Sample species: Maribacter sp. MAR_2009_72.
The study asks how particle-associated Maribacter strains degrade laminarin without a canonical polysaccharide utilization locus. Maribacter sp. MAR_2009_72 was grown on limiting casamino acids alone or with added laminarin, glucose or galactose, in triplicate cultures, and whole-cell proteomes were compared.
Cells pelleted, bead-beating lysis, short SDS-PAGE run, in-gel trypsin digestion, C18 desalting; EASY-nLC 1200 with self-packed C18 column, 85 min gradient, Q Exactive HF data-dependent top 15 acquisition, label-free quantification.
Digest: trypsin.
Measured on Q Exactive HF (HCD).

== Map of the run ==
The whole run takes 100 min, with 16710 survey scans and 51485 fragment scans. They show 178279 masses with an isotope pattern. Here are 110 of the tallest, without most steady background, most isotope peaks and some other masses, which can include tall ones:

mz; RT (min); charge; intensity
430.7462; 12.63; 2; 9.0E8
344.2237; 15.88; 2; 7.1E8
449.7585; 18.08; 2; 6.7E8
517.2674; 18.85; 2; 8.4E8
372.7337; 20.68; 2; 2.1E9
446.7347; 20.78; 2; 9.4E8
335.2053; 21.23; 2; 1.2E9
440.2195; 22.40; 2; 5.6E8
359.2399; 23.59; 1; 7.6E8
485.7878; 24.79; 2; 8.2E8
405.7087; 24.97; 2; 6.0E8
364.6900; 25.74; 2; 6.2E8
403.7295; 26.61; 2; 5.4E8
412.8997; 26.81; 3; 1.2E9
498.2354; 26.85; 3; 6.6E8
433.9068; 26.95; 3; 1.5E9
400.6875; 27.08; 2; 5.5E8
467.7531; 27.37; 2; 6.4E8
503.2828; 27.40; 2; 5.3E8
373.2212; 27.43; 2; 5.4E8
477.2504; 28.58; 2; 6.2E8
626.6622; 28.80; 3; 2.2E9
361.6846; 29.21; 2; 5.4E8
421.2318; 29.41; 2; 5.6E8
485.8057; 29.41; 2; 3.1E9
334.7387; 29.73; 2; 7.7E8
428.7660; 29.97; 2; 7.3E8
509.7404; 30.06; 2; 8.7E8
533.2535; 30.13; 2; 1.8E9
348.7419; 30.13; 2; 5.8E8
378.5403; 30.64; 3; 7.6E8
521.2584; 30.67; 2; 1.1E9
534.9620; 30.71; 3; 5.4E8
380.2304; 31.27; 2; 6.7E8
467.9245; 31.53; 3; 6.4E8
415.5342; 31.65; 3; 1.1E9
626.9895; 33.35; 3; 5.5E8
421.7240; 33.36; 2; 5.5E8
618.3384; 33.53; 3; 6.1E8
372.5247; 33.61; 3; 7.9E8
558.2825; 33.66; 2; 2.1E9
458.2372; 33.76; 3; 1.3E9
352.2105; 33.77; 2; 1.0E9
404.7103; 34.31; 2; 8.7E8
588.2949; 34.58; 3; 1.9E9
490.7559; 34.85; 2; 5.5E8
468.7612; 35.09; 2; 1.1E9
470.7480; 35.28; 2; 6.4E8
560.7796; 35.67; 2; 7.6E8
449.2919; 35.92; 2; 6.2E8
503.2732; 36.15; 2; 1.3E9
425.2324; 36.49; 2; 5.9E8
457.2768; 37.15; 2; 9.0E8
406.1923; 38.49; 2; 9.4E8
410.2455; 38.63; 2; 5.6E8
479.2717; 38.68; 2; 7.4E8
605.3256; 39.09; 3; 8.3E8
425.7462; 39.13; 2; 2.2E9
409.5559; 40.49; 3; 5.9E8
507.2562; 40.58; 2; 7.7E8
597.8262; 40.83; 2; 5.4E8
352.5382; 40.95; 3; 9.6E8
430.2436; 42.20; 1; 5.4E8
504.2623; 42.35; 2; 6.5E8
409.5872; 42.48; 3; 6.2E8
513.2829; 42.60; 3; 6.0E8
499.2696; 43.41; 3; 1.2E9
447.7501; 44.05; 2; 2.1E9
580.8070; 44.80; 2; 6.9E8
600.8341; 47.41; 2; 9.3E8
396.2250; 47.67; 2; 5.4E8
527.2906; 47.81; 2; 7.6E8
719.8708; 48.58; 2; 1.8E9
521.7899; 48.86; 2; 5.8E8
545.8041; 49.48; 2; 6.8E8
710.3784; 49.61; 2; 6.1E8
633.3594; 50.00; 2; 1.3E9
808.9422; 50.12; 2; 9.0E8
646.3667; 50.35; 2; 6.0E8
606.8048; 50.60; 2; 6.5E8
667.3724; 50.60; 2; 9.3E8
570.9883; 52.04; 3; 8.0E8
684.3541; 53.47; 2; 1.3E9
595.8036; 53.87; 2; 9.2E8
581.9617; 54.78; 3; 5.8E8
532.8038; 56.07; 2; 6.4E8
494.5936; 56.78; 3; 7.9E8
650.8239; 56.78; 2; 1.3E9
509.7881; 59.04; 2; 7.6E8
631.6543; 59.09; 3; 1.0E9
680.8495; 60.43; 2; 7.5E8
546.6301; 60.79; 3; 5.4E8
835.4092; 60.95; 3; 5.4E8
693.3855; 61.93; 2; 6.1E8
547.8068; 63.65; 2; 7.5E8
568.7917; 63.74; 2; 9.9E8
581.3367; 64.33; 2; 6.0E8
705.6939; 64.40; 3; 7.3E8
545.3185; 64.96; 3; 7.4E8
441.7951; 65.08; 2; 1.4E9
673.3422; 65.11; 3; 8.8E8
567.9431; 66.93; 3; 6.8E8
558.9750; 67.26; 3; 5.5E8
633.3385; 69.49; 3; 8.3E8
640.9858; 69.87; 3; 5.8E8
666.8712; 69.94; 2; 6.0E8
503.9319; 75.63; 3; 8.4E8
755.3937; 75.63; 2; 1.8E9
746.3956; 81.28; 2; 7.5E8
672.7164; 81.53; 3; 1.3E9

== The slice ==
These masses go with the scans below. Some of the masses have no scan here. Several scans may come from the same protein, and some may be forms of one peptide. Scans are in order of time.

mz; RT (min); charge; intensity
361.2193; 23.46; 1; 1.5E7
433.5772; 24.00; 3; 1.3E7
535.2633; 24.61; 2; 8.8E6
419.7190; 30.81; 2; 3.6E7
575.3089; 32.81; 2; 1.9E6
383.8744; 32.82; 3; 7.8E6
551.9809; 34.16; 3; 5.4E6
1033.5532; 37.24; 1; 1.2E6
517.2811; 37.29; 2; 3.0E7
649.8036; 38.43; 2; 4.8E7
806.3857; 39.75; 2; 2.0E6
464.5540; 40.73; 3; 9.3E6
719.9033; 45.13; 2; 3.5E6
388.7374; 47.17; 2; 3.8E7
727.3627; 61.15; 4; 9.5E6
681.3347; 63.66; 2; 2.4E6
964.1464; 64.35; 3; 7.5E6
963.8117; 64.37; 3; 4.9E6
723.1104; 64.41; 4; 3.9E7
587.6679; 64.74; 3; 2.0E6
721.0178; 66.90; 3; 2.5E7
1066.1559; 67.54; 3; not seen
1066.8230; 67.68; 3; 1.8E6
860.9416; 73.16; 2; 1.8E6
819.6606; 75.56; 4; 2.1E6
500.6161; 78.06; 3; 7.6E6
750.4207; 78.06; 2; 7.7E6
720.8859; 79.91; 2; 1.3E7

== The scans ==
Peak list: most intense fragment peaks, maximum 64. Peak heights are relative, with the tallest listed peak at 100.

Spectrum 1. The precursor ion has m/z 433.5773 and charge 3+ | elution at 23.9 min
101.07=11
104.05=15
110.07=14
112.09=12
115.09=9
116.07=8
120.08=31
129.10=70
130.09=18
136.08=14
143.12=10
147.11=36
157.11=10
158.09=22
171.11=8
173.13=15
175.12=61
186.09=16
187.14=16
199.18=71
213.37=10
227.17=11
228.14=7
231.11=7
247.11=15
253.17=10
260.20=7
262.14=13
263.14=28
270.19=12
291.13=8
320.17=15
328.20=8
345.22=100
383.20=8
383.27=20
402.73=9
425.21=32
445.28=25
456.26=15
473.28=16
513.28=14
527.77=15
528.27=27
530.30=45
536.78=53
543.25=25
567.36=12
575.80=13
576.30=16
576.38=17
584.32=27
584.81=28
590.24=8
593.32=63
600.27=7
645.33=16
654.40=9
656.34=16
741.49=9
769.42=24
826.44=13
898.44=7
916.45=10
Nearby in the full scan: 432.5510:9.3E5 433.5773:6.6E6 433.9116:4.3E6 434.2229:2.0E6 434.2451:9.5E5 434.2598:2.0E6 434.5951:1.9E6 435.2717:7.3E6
Peak labels: 175.12 = y1 +R, 345.22 = y3 +GL, 473.28 = y4 +Q, 530.30 = y5 +G, 645.33 = y6 +D, 916.45 = y9 +PSS, 536.78 = y10(2+) +R, 593.32 = y11(2+) +I, 227.17 = b2 +LI, 383.27 = b3 +R, 567.36 = b5 +PS, 654.40 = b6 +S, 769.42 = b7 +D, 826.44 = b8 +G, 157.11 = y1-18, 158.09 = y1-17, 270.19 = y2-18, 328.20 = y3-17, 456.26 = y4-17, 513.28 = y5-17, 898.44 = y9-18, 527.77 = y10-18(2+), 528.27 = y10-17(2+), 584.32 = y11-18(2+), 584.81 = y11-17(2+), 199.18 = a2, 143.12 = internal GL-28, 171.11 = internal GL, 101.07 = Q immonium, 112.09 = R-17 immonium
First choice: LIRPSSDGQGLR - confident, 99%

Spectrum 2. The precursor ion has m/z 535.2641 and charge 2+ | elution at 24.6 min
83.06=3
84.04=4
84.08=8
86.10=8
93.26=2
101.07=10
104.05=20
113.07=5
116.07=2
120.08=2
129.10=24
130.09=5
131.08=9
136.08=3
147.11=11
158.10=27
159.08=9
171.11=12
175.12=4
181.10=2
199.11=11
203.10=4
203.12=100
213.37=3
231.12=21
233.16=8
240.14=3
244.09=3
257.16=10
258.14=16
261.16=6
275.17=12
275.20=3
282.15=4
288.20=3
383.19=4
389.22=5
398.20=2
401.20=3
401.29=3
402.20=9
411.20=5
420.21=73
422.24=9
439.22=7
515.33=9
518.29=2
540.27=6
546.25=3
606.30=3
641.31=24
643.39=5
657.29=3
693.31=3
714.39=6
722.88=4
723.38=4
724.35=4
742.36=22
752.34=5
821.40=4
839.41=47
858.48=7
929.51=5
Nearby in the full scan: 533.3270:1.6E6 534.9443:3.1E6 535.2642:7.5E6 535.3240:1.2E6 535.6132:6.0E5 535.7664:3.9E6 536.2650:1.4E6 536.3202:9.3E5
Peak labels: 147.11 = y1 +K, 439.22 = y3 +YE, 540.27 = y4 +T, 641.31 = y5 +T, 742.36 = y6 +T, 839.41 = y7 +P, 420.21 = y7(2+), 231.12 = b2 +MV, 129.10 = y1-18, 130.09 = y1-17, 258.14 = y2-18, 724.35 = y6-18, 821.40 = y7-18, 411.20 = b4-18, 203.12 = a2, 171.11 = internal PT-28, 181.10 = internal PT-18, 199.11 = internal PT, 401.20 = internal PTTT, 84.04 = E-18 immonium, 84.08 = K-17 immonium, 104.05 = M immonium, 136.08 = Y immonium
First choice: MVPTTTYEK - confident, 99%
Looks chimeric with: ASGTNDKAGSAQNLLR, charge 3, m/z 534.94; its peaks: 159.08 = b2, 175.12 = y1, 288.20 = y2, 401.29 = y3, 515.33 = y4, 643.39 = y5, 858.48 = y8

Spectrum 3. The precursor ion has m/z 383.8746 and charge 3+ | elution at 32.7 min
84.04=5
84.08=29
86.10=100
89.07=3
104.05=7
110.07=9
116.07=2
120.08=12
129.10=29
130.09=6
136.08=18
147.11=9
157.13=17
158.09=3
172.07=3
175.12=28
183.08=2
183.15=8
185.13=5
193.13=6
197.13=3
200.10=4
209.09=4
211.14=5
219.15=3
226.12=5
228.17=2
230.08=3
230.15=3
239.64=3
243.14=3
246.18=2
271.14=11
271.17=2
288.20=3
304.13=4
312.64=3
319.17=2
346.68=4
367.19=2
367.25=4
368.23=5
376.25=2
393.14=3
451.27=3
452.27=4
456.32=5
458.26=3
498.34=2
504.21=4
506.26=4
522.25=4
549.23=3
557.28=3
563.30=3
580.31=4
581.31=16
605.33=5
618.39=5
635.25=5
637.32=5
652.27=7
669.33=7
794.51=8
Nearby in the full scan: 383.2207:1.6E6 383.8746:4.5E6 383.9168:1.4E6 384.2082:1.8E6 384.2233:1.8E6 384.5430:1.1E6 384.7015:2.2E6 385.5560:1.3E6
Peak labels: 175.12 = y1 +R, 288.20 = y2 +L, 193.13 = y3(2+) +P, 498.34 = y4 +I, 652.27 = b5, 158.09 = y1-17, 271.17 = y2-17, 367.25 = y3-18, 368.23 = y3-17, 635.25 = b5-17, 393.14 = internal DNY, 84.08 = K-17 immonium, 86.10 = L/I immonium, 104.05 = M immonium, 136.08 = Y immonium
First choice: MKDNYIPLR - fairly confident, 95%

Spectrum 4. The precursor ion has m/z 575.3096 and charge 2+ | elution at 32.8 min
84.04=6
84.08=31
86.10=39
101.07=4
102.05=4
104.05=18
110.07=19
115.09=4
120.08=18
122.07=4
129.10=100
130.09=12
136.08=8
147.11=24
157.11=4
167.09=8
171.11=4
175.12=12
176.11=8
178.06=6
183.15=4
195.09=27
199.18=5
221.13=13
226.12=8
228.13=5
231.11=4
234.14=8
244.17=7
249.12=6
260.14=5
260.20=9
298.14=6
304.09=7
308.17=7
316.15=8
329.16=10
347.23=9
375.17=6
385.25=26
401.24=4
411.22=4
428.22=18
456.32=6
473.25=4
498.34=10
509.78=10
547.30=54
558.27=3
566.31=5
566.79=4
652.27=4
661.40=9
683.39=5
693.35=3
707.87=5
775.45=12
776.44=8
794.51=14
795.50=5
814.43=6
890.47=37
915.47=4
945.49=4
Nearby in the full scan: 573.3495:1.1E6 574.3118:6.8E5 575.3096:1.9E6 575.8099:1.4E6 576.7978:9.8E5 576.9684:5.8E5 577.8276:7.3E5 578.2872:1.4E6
The same neutral mass as scan 3, in a different charge state and at about the same time. The peaks in common include scan 3's b5, y1 and y4.
Peak labels: 175.12 = y1 +R, 385.25 = y3 +PL, 498.34 = y4 +I, 661.40 = y5 +Y, 775.45 = y6 +N, 890.47 = y7 +D, 509.78 = y8(2+) +K, 260.14 = b2 +MK, 375.17 = b3 +D, 652.27 = b5 +NY, 157.11 = y1-18, 566.31 = precursor-18(2+), 566.79 = precursor-17(2+), 84.08 = K-17 immonium, 86.10 = L/I immonium, 104.05 = M immonium, 136.08 = Y immonium
First choice: MKDNYIPLR - confident, 99%

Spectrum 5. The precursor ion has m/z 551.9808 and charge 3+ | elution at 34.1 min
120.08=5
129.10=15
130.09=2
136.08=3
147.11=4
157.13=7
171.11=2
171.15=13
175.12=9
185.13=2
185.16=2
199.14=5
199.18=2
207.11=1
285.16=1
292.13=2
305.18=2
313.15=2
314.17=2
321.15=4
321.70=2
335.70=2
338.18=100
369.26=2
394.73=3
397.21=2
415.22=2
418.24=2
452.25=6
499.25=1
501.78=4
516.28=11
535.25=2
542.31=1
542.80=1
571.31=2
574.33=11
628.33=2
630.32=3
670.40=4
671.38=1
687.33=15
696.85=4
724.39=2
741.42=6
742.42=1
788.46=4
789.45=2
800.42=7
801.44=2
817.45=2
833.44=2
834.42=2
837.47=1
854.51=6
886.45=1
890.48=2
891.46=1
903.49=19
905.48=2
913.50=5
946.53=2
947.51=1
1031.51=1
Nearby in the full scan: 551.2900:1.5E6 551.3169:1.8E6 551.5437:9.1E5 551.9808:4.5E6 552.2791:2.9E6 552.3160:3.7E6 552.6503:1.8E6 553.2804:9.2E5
Peak labels: 147.11 = y1 +K, 305.18 = y3 +TG, 516.28 = y5 +PN, 630.32 = y6 +N, 800.42 = y8 +IG, 913.50 = y9 +L, 542.31 = y11(2+) +VA, 571.31 = b5, 335.70 = b6(2+) +V, 741.42 = b7 +A, 854.51 = b8 +L, 129.10 = y1-18, 130.09 = y1-17, 499.25 = y5-17, 724.39 = b7-17
First choice: SKQINVALIGNPNTGK - confident, 99%
Source protein: Ferrous iron transport protein B (SAMN05192545_3157, A0ABY0UVN7, Maribacter dokdonensis)

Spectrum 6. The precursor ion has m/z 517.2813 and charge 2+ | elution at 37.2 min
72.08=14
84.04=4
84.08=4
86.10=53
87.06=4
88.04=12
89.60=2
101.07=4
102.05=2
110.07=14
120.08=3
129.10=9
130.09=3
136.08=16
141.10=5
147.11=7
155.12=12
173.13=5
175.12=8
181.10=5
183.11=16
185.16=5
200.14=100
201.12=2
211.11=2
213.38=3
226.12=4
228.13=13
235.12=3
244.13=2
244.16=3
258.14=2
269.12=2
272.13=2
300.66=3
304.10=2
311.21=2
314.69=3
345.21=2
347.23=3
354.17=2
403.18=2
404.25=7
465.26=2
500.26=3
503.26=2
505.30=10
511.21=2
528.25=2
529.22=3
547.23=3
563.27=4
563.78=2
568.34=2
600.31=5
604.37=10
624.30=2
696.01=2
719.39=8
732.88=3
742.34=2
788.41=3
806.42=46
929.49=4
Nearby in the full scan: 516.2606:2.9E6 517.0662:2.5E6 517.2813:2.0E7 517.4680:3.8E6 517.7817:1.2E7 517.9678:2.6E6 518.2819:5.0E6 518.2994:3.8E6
Peak labels: 147.11 = y1 +K, 347.23 = y3 +SI, 404.25 = y4 +G, 505.30 = y5 +T, 604.37 = y6 +V, 719.39 = y7 +D, 806.42 = y8 +S, 228.13 = b2 +NI, 129.10 = y1-18, 130.09 = y1-17, 788.41 = y8-18, 211.11 = b2-17, 87.06 = a1, 200.14 = a2, 173.13 = internal IS-28, 183.11 = internal IS-18, 201.12 = internal IS, 258.14 = internal VTG, 72.08 = V immonium, 84.08 = K-17 immonium, 86.10 = L/I immonium, 88.04 = D immonium
First choice: NISDVTGSIK - confident, 99%

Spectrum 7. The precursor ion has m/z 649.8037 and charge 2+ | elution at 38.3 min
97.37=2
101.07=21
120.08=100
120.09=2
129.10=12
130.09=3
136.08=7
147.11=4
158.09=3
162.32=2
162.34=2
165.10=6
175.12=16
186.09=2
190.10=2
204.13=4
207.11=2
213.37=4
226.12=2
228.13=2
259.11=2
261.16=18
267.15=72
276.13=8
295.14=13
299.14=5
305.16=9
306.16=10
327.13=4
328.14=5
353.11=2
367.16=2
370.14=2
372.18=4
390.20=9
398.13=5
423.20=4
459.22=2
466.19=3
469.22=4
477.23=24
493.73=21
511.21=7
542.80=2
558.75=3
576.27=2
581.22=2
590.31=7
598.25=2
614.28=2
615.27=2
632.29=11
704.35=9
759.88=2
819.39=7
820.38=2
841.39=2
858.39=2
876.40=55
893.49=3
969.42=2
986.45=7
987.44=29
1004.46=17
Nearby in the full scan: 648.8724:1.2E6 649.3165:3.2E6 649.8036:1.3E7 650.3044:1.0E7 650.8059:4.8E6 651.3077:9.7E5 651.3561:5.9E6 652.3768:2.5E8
Peak labels: 147.11 = y1 +K, 204.13 = y2 +G, 261.16 = y3 +G, 390.20 = y4 +E, 477.23 = y5 +S, 590.31 = y6 +L, 704.35 = y7 +N, 819.39 = y8 +D, 876.40 = y9 +G, 1004.46 = y10 +Q, 576.27 = y11(2+) +F, 295.14 = b2 +FF, 423.20 = b3 +Q, 129.10 = y1-18, 130.09 = y1-17, 372.18 = y4-18, 459.22 = y5-18, 858.39 = y9-18, 986.45 = y10-18, 987.44 = y10-17, 493.73 = y10-18(2+), 267.15 = a2, 158.09 = internal QG-28, 186.09 = internal QG, 228.13 = internal NL, 276.13 = internal FQ, 101.07 = Q immonium, 120.08 = F immonium
First choice: FFQGDNLSEGGK - confident, 99%

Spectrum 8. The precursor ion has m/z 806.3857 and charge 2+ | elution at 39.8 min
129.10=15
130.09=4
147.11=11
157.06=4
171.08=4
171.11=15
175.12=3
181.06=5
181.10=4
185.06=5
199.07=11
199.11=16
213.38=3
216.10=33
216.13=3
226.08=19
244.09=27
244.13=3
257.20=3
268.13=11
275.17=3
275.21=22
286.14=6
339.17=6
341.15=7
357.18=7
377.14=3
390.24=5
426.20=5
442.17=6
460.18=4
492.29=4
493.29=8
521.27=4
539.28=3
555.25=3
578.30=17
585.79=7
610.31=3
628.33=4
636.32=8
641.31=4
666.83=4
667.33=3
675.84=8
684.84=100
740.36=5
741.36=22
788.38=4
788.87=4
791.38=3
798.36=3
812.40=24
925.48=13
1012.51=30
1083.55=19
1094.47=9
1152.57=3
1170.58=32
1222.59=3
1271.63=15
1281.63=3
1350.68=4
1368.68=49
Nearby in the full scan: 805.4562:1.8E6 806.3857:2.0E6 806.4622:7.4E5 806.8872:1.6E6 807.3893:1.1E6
Peak labels: 147.11 = y1 +K, 275.21 = y2 +K, 390.24 = y3 +D, 521.27 = y4 +M, 578.30 = y5 +G, 741.36 = y6 +Y, 812.40 = y7 +A, 925.48 = y8 +L, 1012.51 = y9 +S, 1083.55 = y10 +A, 1170.58 = y11 +S, 585.79 = y11(2+), 1271.63 = y12 +T, 636.32 = y12(2+), 1368.68 = y13 +P, 684.84 = y13(2+), 244.09 = b2 +NE, 341.15 = b3 +P, 129.10 = y1-18, 130.09 = y1-17, 257.20 = y2-18, 1152.57 = y11-18, 1350.68 = y13-18, 675.84 = y13-18(2+), 740.36 = y14-18(2+), 226.08 = b2-18, 216.10 = a2, 171.11 = internal PT-28, 181.10 = internal PT-18, 199.11 = internal PT, 216.13 = internal DK-28, 244.13 = internal DK, 268.13 = internal PTS-18, 286.14 = internal PTS, 357.18 = internal PTSA
First choice: NEPTSASLAYGMDKK - confident, 99%

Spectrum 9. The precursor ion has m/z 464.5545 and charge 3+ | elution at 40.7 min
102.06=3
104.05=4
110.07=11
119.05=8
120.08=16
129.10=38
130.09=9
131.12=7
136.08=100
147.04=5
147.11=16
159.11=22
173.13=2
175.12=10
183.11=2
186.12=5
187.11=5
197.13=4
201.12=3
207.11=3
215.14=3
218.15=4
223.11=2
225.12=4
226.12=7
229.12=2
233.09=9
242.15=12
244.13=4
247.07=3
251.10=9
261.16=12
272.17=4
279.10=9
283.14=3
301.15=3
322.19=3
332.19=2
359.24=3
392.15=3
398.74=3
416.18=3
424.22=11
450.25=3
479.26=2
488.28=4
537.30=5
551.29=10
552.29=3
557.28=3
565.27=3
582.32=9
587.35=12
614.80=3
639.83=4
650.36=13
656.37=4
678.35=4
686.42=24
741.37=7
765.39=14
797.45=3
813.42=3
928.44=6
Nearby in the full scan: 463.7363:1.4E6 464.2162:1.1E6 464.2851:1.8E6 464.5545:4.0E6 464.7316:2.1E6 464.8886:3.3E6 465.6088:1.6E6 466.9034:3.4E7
Peak labels: 147.11 = y1 +K, 261.16 = y2 +N, 424.22 = y3 +Y, 537.30 = y4 +I, 813.42 = y6 +FE, 928.44 = y7 +D, 557.28 = y9(2+) +GK, 614.80 = y10(2+) +D, 279.10 = b2 +YD, 129.10 = y1-18, 130.09 = y1-17, 244.13 = y2-17, 251.10 = a2, 301.15 = internal DGK, 392.15 = internal DFE, 416.18 = internal DGKD, 102.06 = E immonium, 120.08 = F immonium, 136.08 = Y immonium
First choice: YDGKDFEIYNK - confident, 99%

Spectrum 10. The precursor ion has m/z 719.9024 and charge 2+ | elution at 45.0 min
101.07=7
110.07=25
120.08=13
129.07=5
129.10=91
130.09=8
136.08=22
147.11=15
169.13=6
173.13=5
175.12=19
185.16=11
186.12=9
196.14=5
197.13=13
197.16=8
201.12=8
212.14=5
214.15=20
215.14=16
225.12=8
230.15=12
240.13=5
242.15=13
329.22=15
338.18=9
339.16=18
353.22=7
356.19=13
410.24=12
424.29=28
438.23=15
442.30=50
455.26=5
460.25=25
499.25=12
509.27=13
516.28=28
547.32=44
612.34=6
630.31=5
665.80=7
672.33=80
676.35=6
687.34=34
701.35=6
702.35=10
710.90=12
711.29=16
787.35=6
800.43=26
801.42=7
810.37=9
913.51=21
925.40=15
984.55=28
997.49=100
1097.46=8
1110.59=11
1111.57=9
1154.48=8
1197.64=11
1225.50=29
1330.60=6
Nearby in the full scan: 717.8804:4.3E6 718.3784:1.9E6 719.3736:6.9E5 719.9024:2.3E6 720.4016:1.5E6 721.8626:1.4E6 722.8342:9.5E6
Compared with scan 5, the neutral mass is about 215.13 Da lighter. The peaks in common include that scan's y1, y5, y8 and y9. Shifted by that mass: scan 5's b5 to 356.19 (b3 here).
Peak labels: 147.11 = y1 +K, 516.28 = y5, 687.34 = y7 +GN, 800.43 = y8 +I, 913.51 = y9 +L, 984.55 = y10 +A, 1197.64 = y12 +NV, 242.15 = b2 +QI, 356.19 = b3 +N, 455.26 = b4 +V, 129.10 = y1-18, 130.09 = y1-17, 186.12 = y2-18, 499.25 = y5-17, 225.12 = b2-17, 338.18 = b3-18, 339.16 = b3-17, 438.23 = b4-17, 509.27 = b5-17, 101.07 = a1, 214.15 = a2, 710.90 = precursor-18(2+)
First choice: QINVALIGNPNTGK - confident, 99%
Source protein: Ferrous iron transport protein B (SAMN05192545_3157, A0ABY0UVN7, Maribacter dokdonensis)

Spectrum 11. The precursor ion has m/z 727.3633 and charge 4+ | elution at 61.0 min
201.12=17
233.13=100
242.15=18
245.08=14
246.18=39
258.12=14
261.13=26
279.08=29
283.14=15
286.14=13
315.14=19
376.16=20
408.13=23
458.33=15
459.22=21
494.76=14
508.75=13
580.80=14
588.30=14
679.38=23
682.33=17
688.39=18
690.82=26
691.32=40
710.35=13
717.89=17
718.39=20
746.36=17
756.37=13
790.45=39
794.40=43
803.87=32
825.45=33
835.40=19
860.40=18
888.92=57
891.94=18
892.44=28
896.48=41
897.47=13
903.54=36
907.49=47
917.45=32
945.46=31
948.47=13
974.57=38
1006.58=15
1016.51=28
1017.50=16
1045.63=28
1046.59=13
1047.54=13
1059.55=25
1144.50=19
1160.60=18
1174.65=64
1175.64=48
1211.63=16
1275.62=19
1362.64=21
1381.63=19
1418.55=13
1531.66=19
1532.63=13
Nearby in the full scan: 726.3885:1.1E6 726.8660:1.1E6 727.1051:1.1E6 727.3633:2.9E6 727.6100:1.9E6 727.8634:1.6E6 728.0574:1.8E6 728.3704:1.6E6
Peak labels: 246.18 = y2 +VK, 458.33 = y4 +VI, 688.39 = y6 +DD, 825.45 = y7 +H, 896.48 = y8 +A, 1059.55 = y9 +Y, 1160.60 = y10 +T, 580.80 = y10(2+), 1275.62 = y11 +D, 1362.64 = y12 +S, 746.36 = y13(2+) +E, 803.87 = y14(2+) +D, 860.40 = y15(2+) +L, 888.92 = y16(2+) +G, 945.46 = y17(2+) +L, 261.13 = b2 +M(ox)I, 376.16 = b3 +D, 917.45 = b8, 459.22 = b8(2+), 1016.51 = b9 +V, 508.75 = b9(2+), 233.13 = a2, 245.08 = internal DE
First choice: M(ox)IDIDKANVLGLDESDTYAHDDVIVK as its M+1 isotope - confident, 99%

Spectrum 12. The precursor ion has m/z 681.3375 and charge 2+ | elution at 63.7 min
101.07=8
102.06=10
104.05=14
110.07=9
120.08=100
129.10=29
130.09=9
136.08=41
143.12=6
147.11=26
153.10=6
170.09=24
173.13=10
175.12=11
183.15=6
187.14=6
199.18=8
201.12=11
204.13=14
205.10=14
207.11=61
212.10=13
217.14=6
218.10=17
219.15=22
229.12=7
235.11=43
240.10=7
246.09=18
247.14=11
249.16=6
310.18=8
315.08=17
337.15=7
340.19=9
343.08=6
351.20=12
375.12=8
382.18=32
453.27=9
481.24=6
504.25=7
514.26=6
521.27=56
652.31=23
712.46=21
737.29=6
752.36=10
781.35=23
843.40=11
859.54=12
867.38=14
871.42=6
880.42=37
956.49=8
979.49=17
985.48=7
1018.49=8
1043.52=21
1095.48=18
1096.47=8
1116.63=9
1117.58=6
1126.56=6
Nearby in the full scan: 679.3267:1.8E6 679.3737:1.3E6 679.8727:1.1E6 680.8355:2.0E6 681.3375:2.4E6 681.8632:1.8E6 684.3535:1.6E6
Peak labels: 147.11 = y1 +K, 310.18 = y2 +Y, 521.27 = y4 +PN, 652.31 = y5 +M, 781.35 = y6 +E, 880.42 = y7 +V, 979.49 = y8 +V, 1126.56 = y9 +F, 235.11 = b2 +SF, 382.18 = b3 +F, 481.24 = b4 +V, 129.10 = y1-18, 130.09 = y1-17, 504.25 = y4-17, 207.11 = a2, 201.12 = internal VE-28, 212.10 = internal PN, 219.15 = internal FV-28, 229.12 = internal VE, 247.14 = internal FV, 102.06 = E immonium, 104.05 = M immonium, 120.08 = F immonium, 136.08 = Y immonium
First choice: SFFVVEMPNYK as its M+1 isotope - confident, 99%
Source protein: Ferrous iron transport protein B (SAMN05192545_3157, A0ABY0UVN7, Maribacter dokdonensis)

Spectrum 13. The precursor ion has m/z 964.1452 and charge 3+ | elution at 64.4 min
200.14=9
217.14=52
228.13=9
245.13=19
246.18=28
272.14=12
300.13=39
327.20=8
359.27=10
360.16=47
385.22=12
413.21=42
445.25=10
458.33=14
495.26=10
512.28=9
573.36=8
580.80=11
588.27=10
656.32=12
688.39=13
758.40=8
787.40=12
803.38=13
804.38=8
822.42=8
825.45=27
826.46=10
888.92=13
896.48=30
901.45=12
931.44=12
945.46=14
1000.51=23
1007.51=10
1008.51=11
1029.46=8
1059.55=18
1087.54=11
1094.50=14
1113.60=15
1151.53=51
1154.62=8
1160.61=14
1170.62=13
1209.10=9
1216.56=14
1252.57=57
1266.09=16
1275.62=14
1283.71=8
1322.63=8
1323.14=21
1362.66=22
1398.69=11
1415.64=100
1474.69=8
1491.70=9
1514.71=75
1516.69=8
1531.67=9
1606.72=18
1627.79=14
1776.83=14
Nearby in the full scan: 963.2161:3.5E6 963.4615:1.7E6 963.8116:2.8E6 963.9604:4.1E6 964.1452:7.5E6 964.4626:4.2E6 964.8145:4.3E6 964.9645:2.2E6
Peak labels: 246.18 = y2 +VK, 359.27 = y3 +I, 458.33 = y4 +V, 573.36 = y5 +D, 688.39 = y6 +D, 825.45 = y7 +H, 896.48 = y8 +A, 1059.55 = y9 +Y, 1160.61 = y10 +T, 580.80 = y10(2+), 1275.62 = y11 +D, 1362.66 = y12 +S, 1491.70 = y13 +E, 1606.72 = y14 +D, 1776.83 = y16 +GL, 888.92 = y16(2+), 945.46 = y17(2+) +L, 1087.54 = y20(2+) +ANV, 1209.10 = y22(2+) +DK, 1323.14 = y24(2+) +DI, 245.13 = b2 +MI, 360.16 = b3 +D, 588.27 = b5 +ID, 787.40 = b7 +KA, 901.45 = b8 +N, 1000.51 = b9 +V, 1113.60 = b10 +L, 1170.62 = b11 +G, 1283.71 = b12 +L, 1216.56 = b22(2+), 1266.09 = b23(2+) +V, 1322.63 = b24(2+) +I, 217.14 = a2, 200.14 = internal KA, 327.20 = internal NVL
First choice: MIDIDKANVLGLDESDTYAHDDVIVK as its M+1 isotope - confident, 99%

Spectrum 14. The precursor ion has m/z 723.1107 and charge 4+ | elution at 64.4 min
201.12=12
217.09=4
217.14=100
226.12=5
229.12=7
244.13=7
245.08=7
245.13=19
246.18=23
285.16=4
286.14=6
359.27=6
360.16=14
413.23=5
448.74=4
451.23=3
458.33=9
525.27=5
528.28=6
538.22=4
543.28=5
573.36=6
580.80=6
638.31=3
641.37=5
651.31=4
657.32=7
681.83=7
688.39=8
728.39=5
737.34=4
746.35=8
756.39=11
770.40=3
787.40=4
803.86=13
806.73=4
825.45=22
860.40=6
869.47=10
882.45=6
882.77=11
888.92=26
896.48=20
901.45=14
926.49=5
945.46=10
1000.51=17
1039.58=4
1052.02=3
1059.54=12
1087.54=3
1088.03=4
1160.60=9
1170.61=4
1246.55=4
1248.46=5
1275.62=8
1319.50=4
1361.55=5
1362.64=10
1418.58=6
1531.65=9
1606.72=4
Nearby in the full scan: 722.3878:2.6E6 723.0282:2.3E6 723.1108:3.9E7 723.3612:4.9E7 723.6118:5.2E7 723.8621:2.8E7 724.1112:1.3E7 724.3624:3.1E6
Peak labels: 246.18 = y2 +VK, 359.27 = y3 +I, 458.33 = y4 +V, 573.36 = y5 +D, 688.39 = y6 +D, 825.45 = y7 +H, 413.23 = y7(2+), 896.48 = y8 +A, 448.74 = y8(2+), 1059.54 = y9 +Y, 1160.60 = y10 +T, 580.80 = y10(2+), 1275.62 = y11 +D, 638.31 = y11(2+), 1362.64 = y12 +S, 681.83 = y12(2+), 746.35 = y13(2+) +E, 1606.72 = y14 +D, 803.86 = y14(2+), 860.40 = y15(2+) +L, 888.92 = y16(2+) +G, 945.46 = y17(2+) +L, 1052.02 = y19(2+) +NV, 1087.54 = y20(2+) +A, 245.13 = b2 +MI, 360.16 = b3 +D, 787.40 = b7, 901.45 = b8 +N, 451.23 = b8(2+), 1000.51 = b9 +V, 1170.61 = b11 +LG, 737.34 = y13-18(2+), 217.14 = a2, 201.12 = internal ID-28, 229.12 = internal ID, 244.13 = internal DK, 245.08 = internal DE, 285.16 = internal ANV, 286.14 = internal GLD
First choice: MIDIDKANVLGLDESDTYAHDDVIVK - confident, 99%

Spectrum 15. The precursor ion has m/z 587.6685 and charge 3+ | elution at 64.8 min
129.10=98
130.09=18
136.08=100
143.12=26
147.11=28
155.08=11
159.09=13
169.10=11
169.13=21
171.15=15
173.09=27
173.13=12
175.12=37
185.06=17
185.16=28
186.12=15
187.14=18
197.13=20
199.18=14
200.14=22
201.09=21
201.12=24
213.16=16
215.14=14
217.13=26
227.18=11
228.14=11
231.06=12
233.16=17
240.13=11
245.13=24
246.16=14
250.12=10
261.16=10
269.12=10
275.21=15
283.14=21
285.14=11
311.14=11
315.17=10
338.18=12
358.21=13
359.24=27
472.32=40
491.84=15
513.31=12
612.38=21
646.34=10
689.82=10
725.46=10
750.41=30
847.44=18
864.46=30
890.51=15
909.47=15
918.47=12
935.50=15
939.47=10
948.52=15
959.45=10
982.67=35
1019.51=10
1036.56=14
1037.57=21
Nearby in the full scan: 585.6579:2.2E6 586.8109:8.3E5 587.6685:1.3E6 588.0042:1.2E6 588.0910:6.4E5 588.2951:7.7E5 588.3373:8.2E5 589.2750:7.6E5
Peak labels: 175.12 = y1 +R, 246.16 = y2 +A, 359.24 = y3 +I, 472.32 = y4 +I, 750.41 = y6 +YD, 864.46 = y7 +N, 935.50 = y8 +A, 1036.56 = y9 +T, 186.12 = b2 +GK, 513.31 = b5 +IVD, 612.38 = b6 +V, 725.46 = b7 +L, 847.44 = y7-17, 918.47 = y8-17, 1019.51 = y9-17, 169.10 = b2-17, 136.08 = Y immonium
First choice: GKIVDVLTANYDIIAR - confident, 99%

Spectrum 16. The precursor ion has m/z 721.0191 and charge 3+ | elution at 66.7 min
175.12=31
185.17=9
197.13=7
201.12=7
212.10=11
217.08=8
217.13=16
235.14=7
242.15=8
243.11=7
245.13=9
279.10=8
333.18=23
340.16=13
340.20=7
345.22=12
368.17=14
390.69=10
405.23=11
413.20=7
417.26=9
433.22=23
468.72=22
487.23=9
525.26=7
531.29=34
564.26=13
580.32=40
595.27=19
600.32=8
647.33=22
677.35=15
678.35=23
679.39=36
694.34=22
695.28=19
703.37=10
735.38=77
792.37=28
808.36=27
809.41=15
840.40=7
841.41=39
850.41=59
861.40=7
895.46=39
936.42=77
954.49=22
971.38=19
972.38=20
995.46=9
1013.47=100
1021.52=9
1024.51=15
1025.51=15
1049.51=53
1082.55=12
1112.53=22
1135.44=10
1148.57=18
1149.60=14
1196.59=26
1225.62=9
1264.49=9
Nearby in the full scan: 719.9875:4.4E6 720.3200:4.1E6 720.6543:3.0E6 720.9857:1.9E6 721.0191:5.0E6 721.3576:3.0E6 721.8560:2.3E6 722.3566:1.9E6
Peak labels: 175.12 = y1 +R, 345.22 = y3 +AV, 531.29 = y5 +GE, 678.35 = y6 +F, 735.38 = y7 +G, 850.41 = y8 +D, 1013.47 = y9 +Y, 1112.53 = y10 +V, 1225.62 = y11 +L, 677.35 = y12(2+) +Q, 368.17 = b3 +MVH, 695.28 = b6 +PDD, 808.36 = b7 +I, 936.42 = b8 +Q, 468.72 = b8(2+), 1049.51 = b9 +L, 525.26 = b9(2+), 1148.57 = b10 +V, 995.46 = y9-18, 840.40 = y15-17(2+), 1021.52 = a9, 242.15 = internal IQ, 279.10 = internal YD
First choice: MVHPDDIQLVYDGFGEAVR - confident, 99%
Looks chimeric with: FPNQLFVFDGEK, charge 2, m/z 720.87; its peaks: 245.13 = b2, 333.18 = y3, 487.23 = b4, 595.27 = y5, 600.32 = b5, 694.34 = y6, 841.41 = y7, 954.49 = y8, 1082.55 = y9, 1196.59 = y10

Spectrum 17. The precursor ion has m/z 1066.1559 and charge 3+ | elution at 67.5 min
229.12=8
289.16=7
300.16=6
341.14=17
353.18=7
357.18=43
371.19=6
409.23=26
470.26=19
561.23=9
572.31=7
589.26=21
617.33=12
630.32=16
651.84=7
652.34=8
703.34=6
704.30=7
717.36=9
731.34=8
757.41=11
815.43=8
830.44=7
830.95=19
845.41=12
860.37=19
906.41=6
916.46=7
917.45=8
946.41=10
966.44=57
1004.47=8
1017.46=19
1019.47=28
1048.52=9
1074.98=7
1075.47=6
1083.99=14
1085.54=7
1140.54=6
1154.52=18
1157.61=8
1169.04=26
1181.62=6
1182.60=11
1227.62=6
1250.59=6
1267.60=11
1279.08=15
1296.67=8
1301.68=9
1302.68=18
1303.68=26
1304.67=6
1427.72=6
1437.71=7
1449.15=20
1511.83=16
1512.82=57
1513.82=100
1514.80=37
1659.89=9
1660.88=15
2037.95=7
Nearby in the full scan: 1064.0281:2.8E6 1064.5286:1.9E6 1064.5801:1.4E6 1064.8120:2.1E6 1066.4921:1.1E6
Peak labels: 289.16 = y2 +NR, 589.26 = y5 +GNE, 704.30 = y6 +D, 946.41 = y8 +EI, 1017.46 = y9 +A, 1154.52 = y10 +H, 1267.60 = y11 +L, 1437.71 = y13 +GL, 906.41 = y16(2+) +NEM, 2037.95 = y18 +PE, 1019.47 = y18(2+), 1083.99 = y19(2+) +E, 1140.54 = y20(2+) +I, 1169.04 = y21(2+) +G, 1250.59 = y22(2+) +Y, 1279.08 = y23(2+) +G, 1449.15 = y27(2+), 966.44 = y27(3+), 300.16 = b3 +GEI, 860.37 = b9, 1074.98 = y19-18(2+), 1075.47 = y19-17(2+), 341.14 = internal PEN, 561.23 = internal PGGEGY
First choice: GEIPGGEGYGIEPENEMGLLHAEIDGNENR - confident, 99%

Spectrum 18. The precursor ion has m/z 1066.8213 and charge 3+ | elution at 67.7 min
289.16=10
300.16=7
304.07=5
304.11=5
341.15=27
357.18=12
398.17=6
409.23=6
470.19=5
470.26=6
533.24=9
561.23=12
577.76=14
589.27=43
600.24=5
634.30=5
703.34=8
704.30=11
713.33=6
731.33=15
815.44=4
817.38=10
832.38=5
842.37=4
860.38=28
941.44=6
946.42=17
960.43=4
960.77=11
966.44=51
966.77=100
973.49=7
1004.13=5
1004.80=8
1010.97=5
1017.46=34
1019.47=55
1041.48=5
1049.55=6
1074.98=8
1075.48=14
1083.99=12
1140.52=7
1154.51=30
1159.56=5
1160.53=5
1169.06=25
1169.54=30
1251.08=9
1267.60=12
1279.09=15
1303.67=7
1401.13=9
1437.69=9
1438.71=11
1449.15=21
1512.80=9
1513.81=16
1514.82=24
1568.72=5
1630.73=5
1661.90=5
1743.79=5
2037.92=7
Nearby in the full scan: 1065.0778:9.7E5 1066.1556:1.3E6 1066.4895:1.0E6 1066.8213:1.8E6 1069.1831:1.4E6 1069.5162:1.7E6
Peak labels: 289.16 = y2 +NR, 589.27 = y5 +GNE, 704.30 = y6 +D, 817.38 = y7 +I, 946.42 = y8 +E, 1017.46 = y9 +A, 1154.51 = y10 +H, 577.76 = y10(2+), 1267.60 = y11 +L, 634.30 = y11(2+), 1437.69 = y13 +GL, 1568.72 = y14 +M, 2037.92 = y18, 1019.47 = y18(2+), 1083.99 = y19(2+) +E, 1140.52 = y20(2+) +I, 1169.06 = y21(2+) +G, 1279.09 = y23(2+) +GY, 1449.15 = y27(2+), 966.44 = y27(3+), 1004.13 = y28(3+) +I, 300.16 = b3 +GEI, 860.38 = b9, 1010.97 = y18-17(2+), 1074.98 = y19-18(2+), 1075.48 = y19-17(2+), 1160.53 = y21-17(2+), 842.37 = b9-18, 832.38 = a9, 341.15 = internal PEN, 398.17 = internal PGGEG, 470.19 = internal EPEN, 561.23 = internal PGGEGY, 966.77 = y27(3+) 13C, 1438.71 = y13 13C
First choice: GEIPGGEGYGIEPENEMGLLHAEIDGNENR as its M+2 isotope - confident, 99%

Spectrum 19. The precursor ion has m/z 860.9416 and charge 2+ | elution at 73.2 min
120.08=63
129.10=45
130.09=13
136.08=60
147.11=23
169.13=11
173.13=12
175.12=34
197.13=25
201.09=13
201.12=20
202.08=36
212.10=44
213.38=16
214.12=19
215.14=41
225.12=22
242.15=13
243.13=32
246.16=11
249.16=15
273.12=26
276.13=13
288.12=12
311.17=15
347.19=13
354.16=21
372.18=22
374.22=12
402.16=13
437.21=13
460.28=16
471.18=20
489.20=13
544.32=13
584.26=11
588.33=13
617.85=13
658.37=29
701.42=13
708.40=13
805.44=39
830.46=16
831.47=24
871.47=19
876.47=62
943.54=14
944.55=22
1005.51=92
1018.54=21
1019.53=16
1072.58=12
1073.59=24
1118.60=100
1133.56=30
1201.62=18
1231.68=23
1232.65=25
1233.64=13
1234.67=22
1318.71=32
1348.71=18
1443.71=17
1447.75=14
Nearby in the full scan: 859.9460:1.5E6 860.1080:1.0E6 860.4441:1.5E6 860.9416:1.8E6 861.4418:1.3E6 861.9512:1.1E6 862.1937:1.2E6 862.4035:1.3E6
Peak labels: 175.12 = y1 +R, 246.16 = y2 +A, 374.22 = y3 +Q, 544.32 = y5 +GL, 658.37 = y6 +N, 805.44 = y7 +F, 876.47 = y8 +A, 1005.51 = y9 +E, 1118.60 = y10 +L, 1231.68 = y11 +I, 1318.71 = y12 +S, 1447.75 = y13 +E, 202.08 = b2 +NS, 273.12 = b3 +A, 402.16 = b4 +E, 489.20 = b5 +S, 471.18 = b5-18, 584.26 = b6-18, 173.13 = internal SI-28, 201.09 = internal AE, 201.12 = internal SI, 215.14 = internal LE-28, 225.12 = internal LE-18, 242.15 = internal LQ, 243.13 = internal LE, 288.12 = internal SAE, 120.08 = F immonium
First choice: NSAESILEAFNGLQAR as its M+1 isotope - confident, 99%

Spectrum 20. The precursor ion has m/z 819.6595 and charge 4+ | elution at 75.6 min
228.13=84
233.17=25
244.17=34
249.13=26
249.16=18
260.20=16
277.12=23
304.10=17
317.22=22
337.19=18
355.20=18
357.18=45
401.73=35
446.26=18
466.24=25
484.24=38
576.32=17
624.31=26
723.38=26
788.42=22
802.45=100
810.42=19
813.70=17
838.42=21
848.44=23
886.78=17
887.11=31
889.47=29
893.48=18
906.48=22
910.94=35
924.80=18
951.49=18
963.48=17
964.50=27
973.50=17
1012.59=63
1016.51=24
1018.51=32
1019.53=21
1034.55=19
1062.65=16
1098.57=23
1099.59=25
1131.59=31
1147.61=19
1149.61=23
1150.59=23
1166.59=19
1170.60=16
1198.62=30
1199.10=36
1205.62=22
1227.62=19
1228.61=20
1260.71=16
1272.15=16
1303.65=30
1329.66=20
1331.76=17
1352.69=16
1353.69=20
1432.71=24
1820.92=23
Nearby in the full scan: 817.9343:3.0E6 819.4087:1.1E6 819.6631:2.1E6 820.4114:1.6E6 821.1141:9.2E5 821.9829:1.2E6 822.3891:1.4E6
Peak labels: 317.22 = y3 +LGK, 446.26 = y4 +E, 788.42 = y7 +NVE, 889.47 = y8 +T, 1018.51 = y9 +E, 1131.59 = y10 +I, 1303.65 = y12 +GD, 1432.71 = y13 +E, 1820.92 = y16 +PYK, 910.94 = y16(2+), 1198.62 = y22(2+), 1272.15 = y23(2+) +F, 848.44 = y23(3+), 1329.66 = y24(2+) +D, 886.78 = y24(3+), 973.50 = y26(3+) +FI, 1016.51 = y27(3+) +E, 228.13 = b2 +NL, 357.18 = b3 +E, 1228.61 = y11-18, 951.49 = y17-18(2+), 887.11 = y24(3+) 13C
First choice: NLEFIDFGSGFKVPYKEGDIETNVEELGK as its M+1 isotope - confident, 99%

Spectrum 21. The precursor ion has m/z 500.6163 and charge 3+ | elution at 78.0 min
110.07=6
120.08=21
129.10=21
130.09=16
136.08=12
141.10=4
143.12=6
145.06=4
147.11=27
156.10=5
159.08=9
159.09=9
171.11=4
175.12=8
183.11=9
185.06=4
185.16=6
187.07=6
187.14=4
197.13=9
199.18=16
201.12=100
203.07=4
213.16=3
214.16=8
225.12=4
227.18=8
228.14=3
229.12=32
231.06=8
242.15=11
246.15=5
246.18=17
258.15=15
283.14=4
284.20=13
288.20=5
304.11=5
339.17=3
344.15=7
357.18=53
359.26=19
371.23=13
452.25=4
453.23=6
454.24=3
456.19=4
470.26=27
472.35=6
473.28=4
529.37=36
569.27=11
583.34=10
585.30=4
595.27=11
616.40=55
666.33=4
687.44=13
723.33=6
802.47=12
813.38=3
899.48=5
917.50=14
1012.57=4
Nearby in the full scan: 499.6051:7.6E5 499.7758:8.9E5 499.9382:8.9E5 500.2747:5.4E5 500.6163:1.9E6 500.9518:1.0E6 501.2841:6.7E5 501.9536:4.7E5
Peak labels: 147.11 = y1 +K, 246.18 = y2 +V, 359.26 = y3 +L, 472.35 = y4 +I, 529.37 = y5 +G, 616.40 = y6 +S, 687.44 = y7 +A, 802.47 = y8 +D, 917.50 = y9 +D, 229.12 = b2 +DI, 357.18 = b3 +Q, 470.26 = b4 +L, 583.34 = b5 +L, 129.10 = y1-18, 130.09 = y1-17, 899.48 = y9-18, 1012.57 = y10-18, 339.17 = b3-18, 452.25 = b4-18, 453.23 = b4-17, 201.12 = a2, 143.12 = internal GI-28, 145.06 = internal SG, 159.08 = internal AS, 171.11 = internal GI, 185.16 = internal LV-28, 187.07 = internal DA, 199.18 = internal LL-28, 203.07 = internal DD-28, 213.16 = internal LV, 214.16 = internal IQ-28, 227.18 = internal LL, 231.06 = internal DD, 242.15 = internal IQ, 258.15 = internal SGI, 284.20 = internal GIL, 344.15 = internal LDD, 371.23 = internal SGIL
First choice: DIQLLDDASGILVK - confident, 99%

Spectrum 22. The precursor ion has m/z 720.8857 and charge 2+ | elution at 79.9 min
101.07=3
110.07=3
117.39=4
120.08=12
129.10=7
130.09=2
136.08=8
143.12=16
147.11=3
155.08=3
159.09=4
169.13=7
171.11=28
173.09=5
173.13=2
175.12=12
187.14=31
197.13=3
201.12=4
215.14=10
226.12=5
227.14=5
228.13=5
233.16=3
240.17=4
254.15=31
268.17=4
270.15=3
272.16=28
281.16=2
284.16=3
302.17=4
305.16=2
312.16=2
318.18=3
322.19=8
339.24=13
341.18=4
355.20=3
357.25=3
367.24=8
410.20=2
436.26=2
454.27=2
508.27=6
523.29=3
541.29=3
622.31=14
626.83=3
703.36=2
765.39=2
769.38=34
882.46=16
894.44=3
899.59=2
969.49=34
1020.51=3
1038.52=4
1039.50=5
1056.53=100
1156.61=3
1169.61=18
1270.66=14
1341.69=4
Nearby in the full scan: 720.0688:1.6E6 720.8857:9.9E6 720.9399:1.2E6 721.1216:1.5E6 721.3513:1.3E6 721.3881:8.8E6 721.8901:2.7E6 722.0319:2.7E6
Peak labels: 175.12 = y1 +R, 322.19 = y2 +F, 508.27 = y3 +W, 622.31 = y4 +N, 769.38 = y5 +F, 882.46 = y6 +L, 969.49 = y7 +S, 1056.53 = y8 +S, 1169.61 = y9 +I, 1270.66 = y10 +T, 1341.69 = y11 +A, 171.11 = b2 +VA, 272.16 = b3 +T, 305.16 = y2-17, 1038.52 = y8-18, 1039.50 = y8-17, 626.83 = y10-18(2+), 254.15 = b3-18, 367.24 = b4-18, 454.27 = b5-18, 143.12 = a2, 155.08 = internal AT-18, 173.09 = internal AT, 173.13 = internal IS-28, 187.14 = internal TI-28, 197.13 = internal TI-18, 201.12 = internal IS, 215.14 = internal TI, 284.16 = internal TIS-18, 302.17 = internal TIS, 120.08 = F immonium, 159.09 = W immonium
First choice: VATISSLFNWFR - confident, 99%

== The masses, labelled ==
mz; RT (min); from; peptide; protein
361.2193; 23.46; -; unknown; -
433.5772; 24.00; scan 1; LIRPSSDGQGLR; -
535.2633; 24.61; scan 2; MVPTTTYEK; -
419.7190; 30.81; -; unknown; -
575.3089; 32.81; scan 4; MKDNYIPLR; -
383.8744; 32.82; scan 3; MKDNYIPLR; -
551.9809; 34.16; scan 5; SKQINVALIGNPNTGK; Ferrous iron transport protein B (A0ABY0UVN7)
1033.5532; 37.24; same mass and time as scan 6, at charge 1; NISDVTGSIK; -
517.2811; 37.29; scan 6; NISDVTGSIK; -
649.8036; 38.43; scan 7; FFQGDNLSEGGK; -
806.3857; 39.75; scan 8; NEPTSASLAYGMDKK; -
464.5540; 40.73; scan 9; YDGKDFEIYNK; -
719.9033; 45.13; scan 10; QINVALIGNPNTGK; Ferrous iron transport protein B (A0ABY0UVN7)
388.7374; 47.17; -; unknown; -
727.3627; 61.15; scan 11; M(ox)IDIDKANVLGLDESDTYAHDDVIVK as its M+1 isotope; -
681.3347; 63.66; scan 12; SFFVVEMPNYK as its M+1 isotope; Ferrous iron transport protein B (A0ABY0UVN7)
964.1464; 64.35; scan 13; MIDIDKANVLGLDESDTYAHDDVIVK as its M+1 isotope; -
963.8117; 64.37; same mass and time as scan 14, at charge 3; MIDIDKANVLGLDESDTYAHDDVIVK; -
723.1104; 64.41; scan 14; MIDIDKANVLGLDESDTYAHDDVIVK; -
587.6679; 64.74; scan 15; GKIVDVLTANYDIIAR; -
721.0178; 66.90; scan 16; MVHPDDIQLVYDGFGEAVR; -
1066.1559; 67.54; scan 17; GEIPGGEGYGIEPENEMGLLHAEIDGNENR; -
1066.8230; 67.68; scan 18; GEIPGGEGYGIEPENEMGLLHAEIDGNENR as its M+2 isotope; -
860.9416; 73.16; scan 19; NSAESILEAFNGLQAR as its M+1 isotope; -
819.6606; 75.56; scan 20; NLEFIDFGSGFKVPYKEGDIETNVEELGK as its M+1 isotope; -
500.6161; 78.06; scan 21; DIQLLDDASGILVK; -
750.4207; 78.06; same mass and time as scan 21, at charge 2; DIQLLDDASGILVK; -
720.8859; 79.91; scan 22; VATISSLFNWFR; -

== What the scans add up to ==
- Scans 5, 10 and 12: 3 peptides of Ferrous iron transport protein B (SAMN05192545_3157, A0ABY0UVN7, Maribacter dokdonensis). These scans cover residues 2-17 and 482-492 of its 730 residues.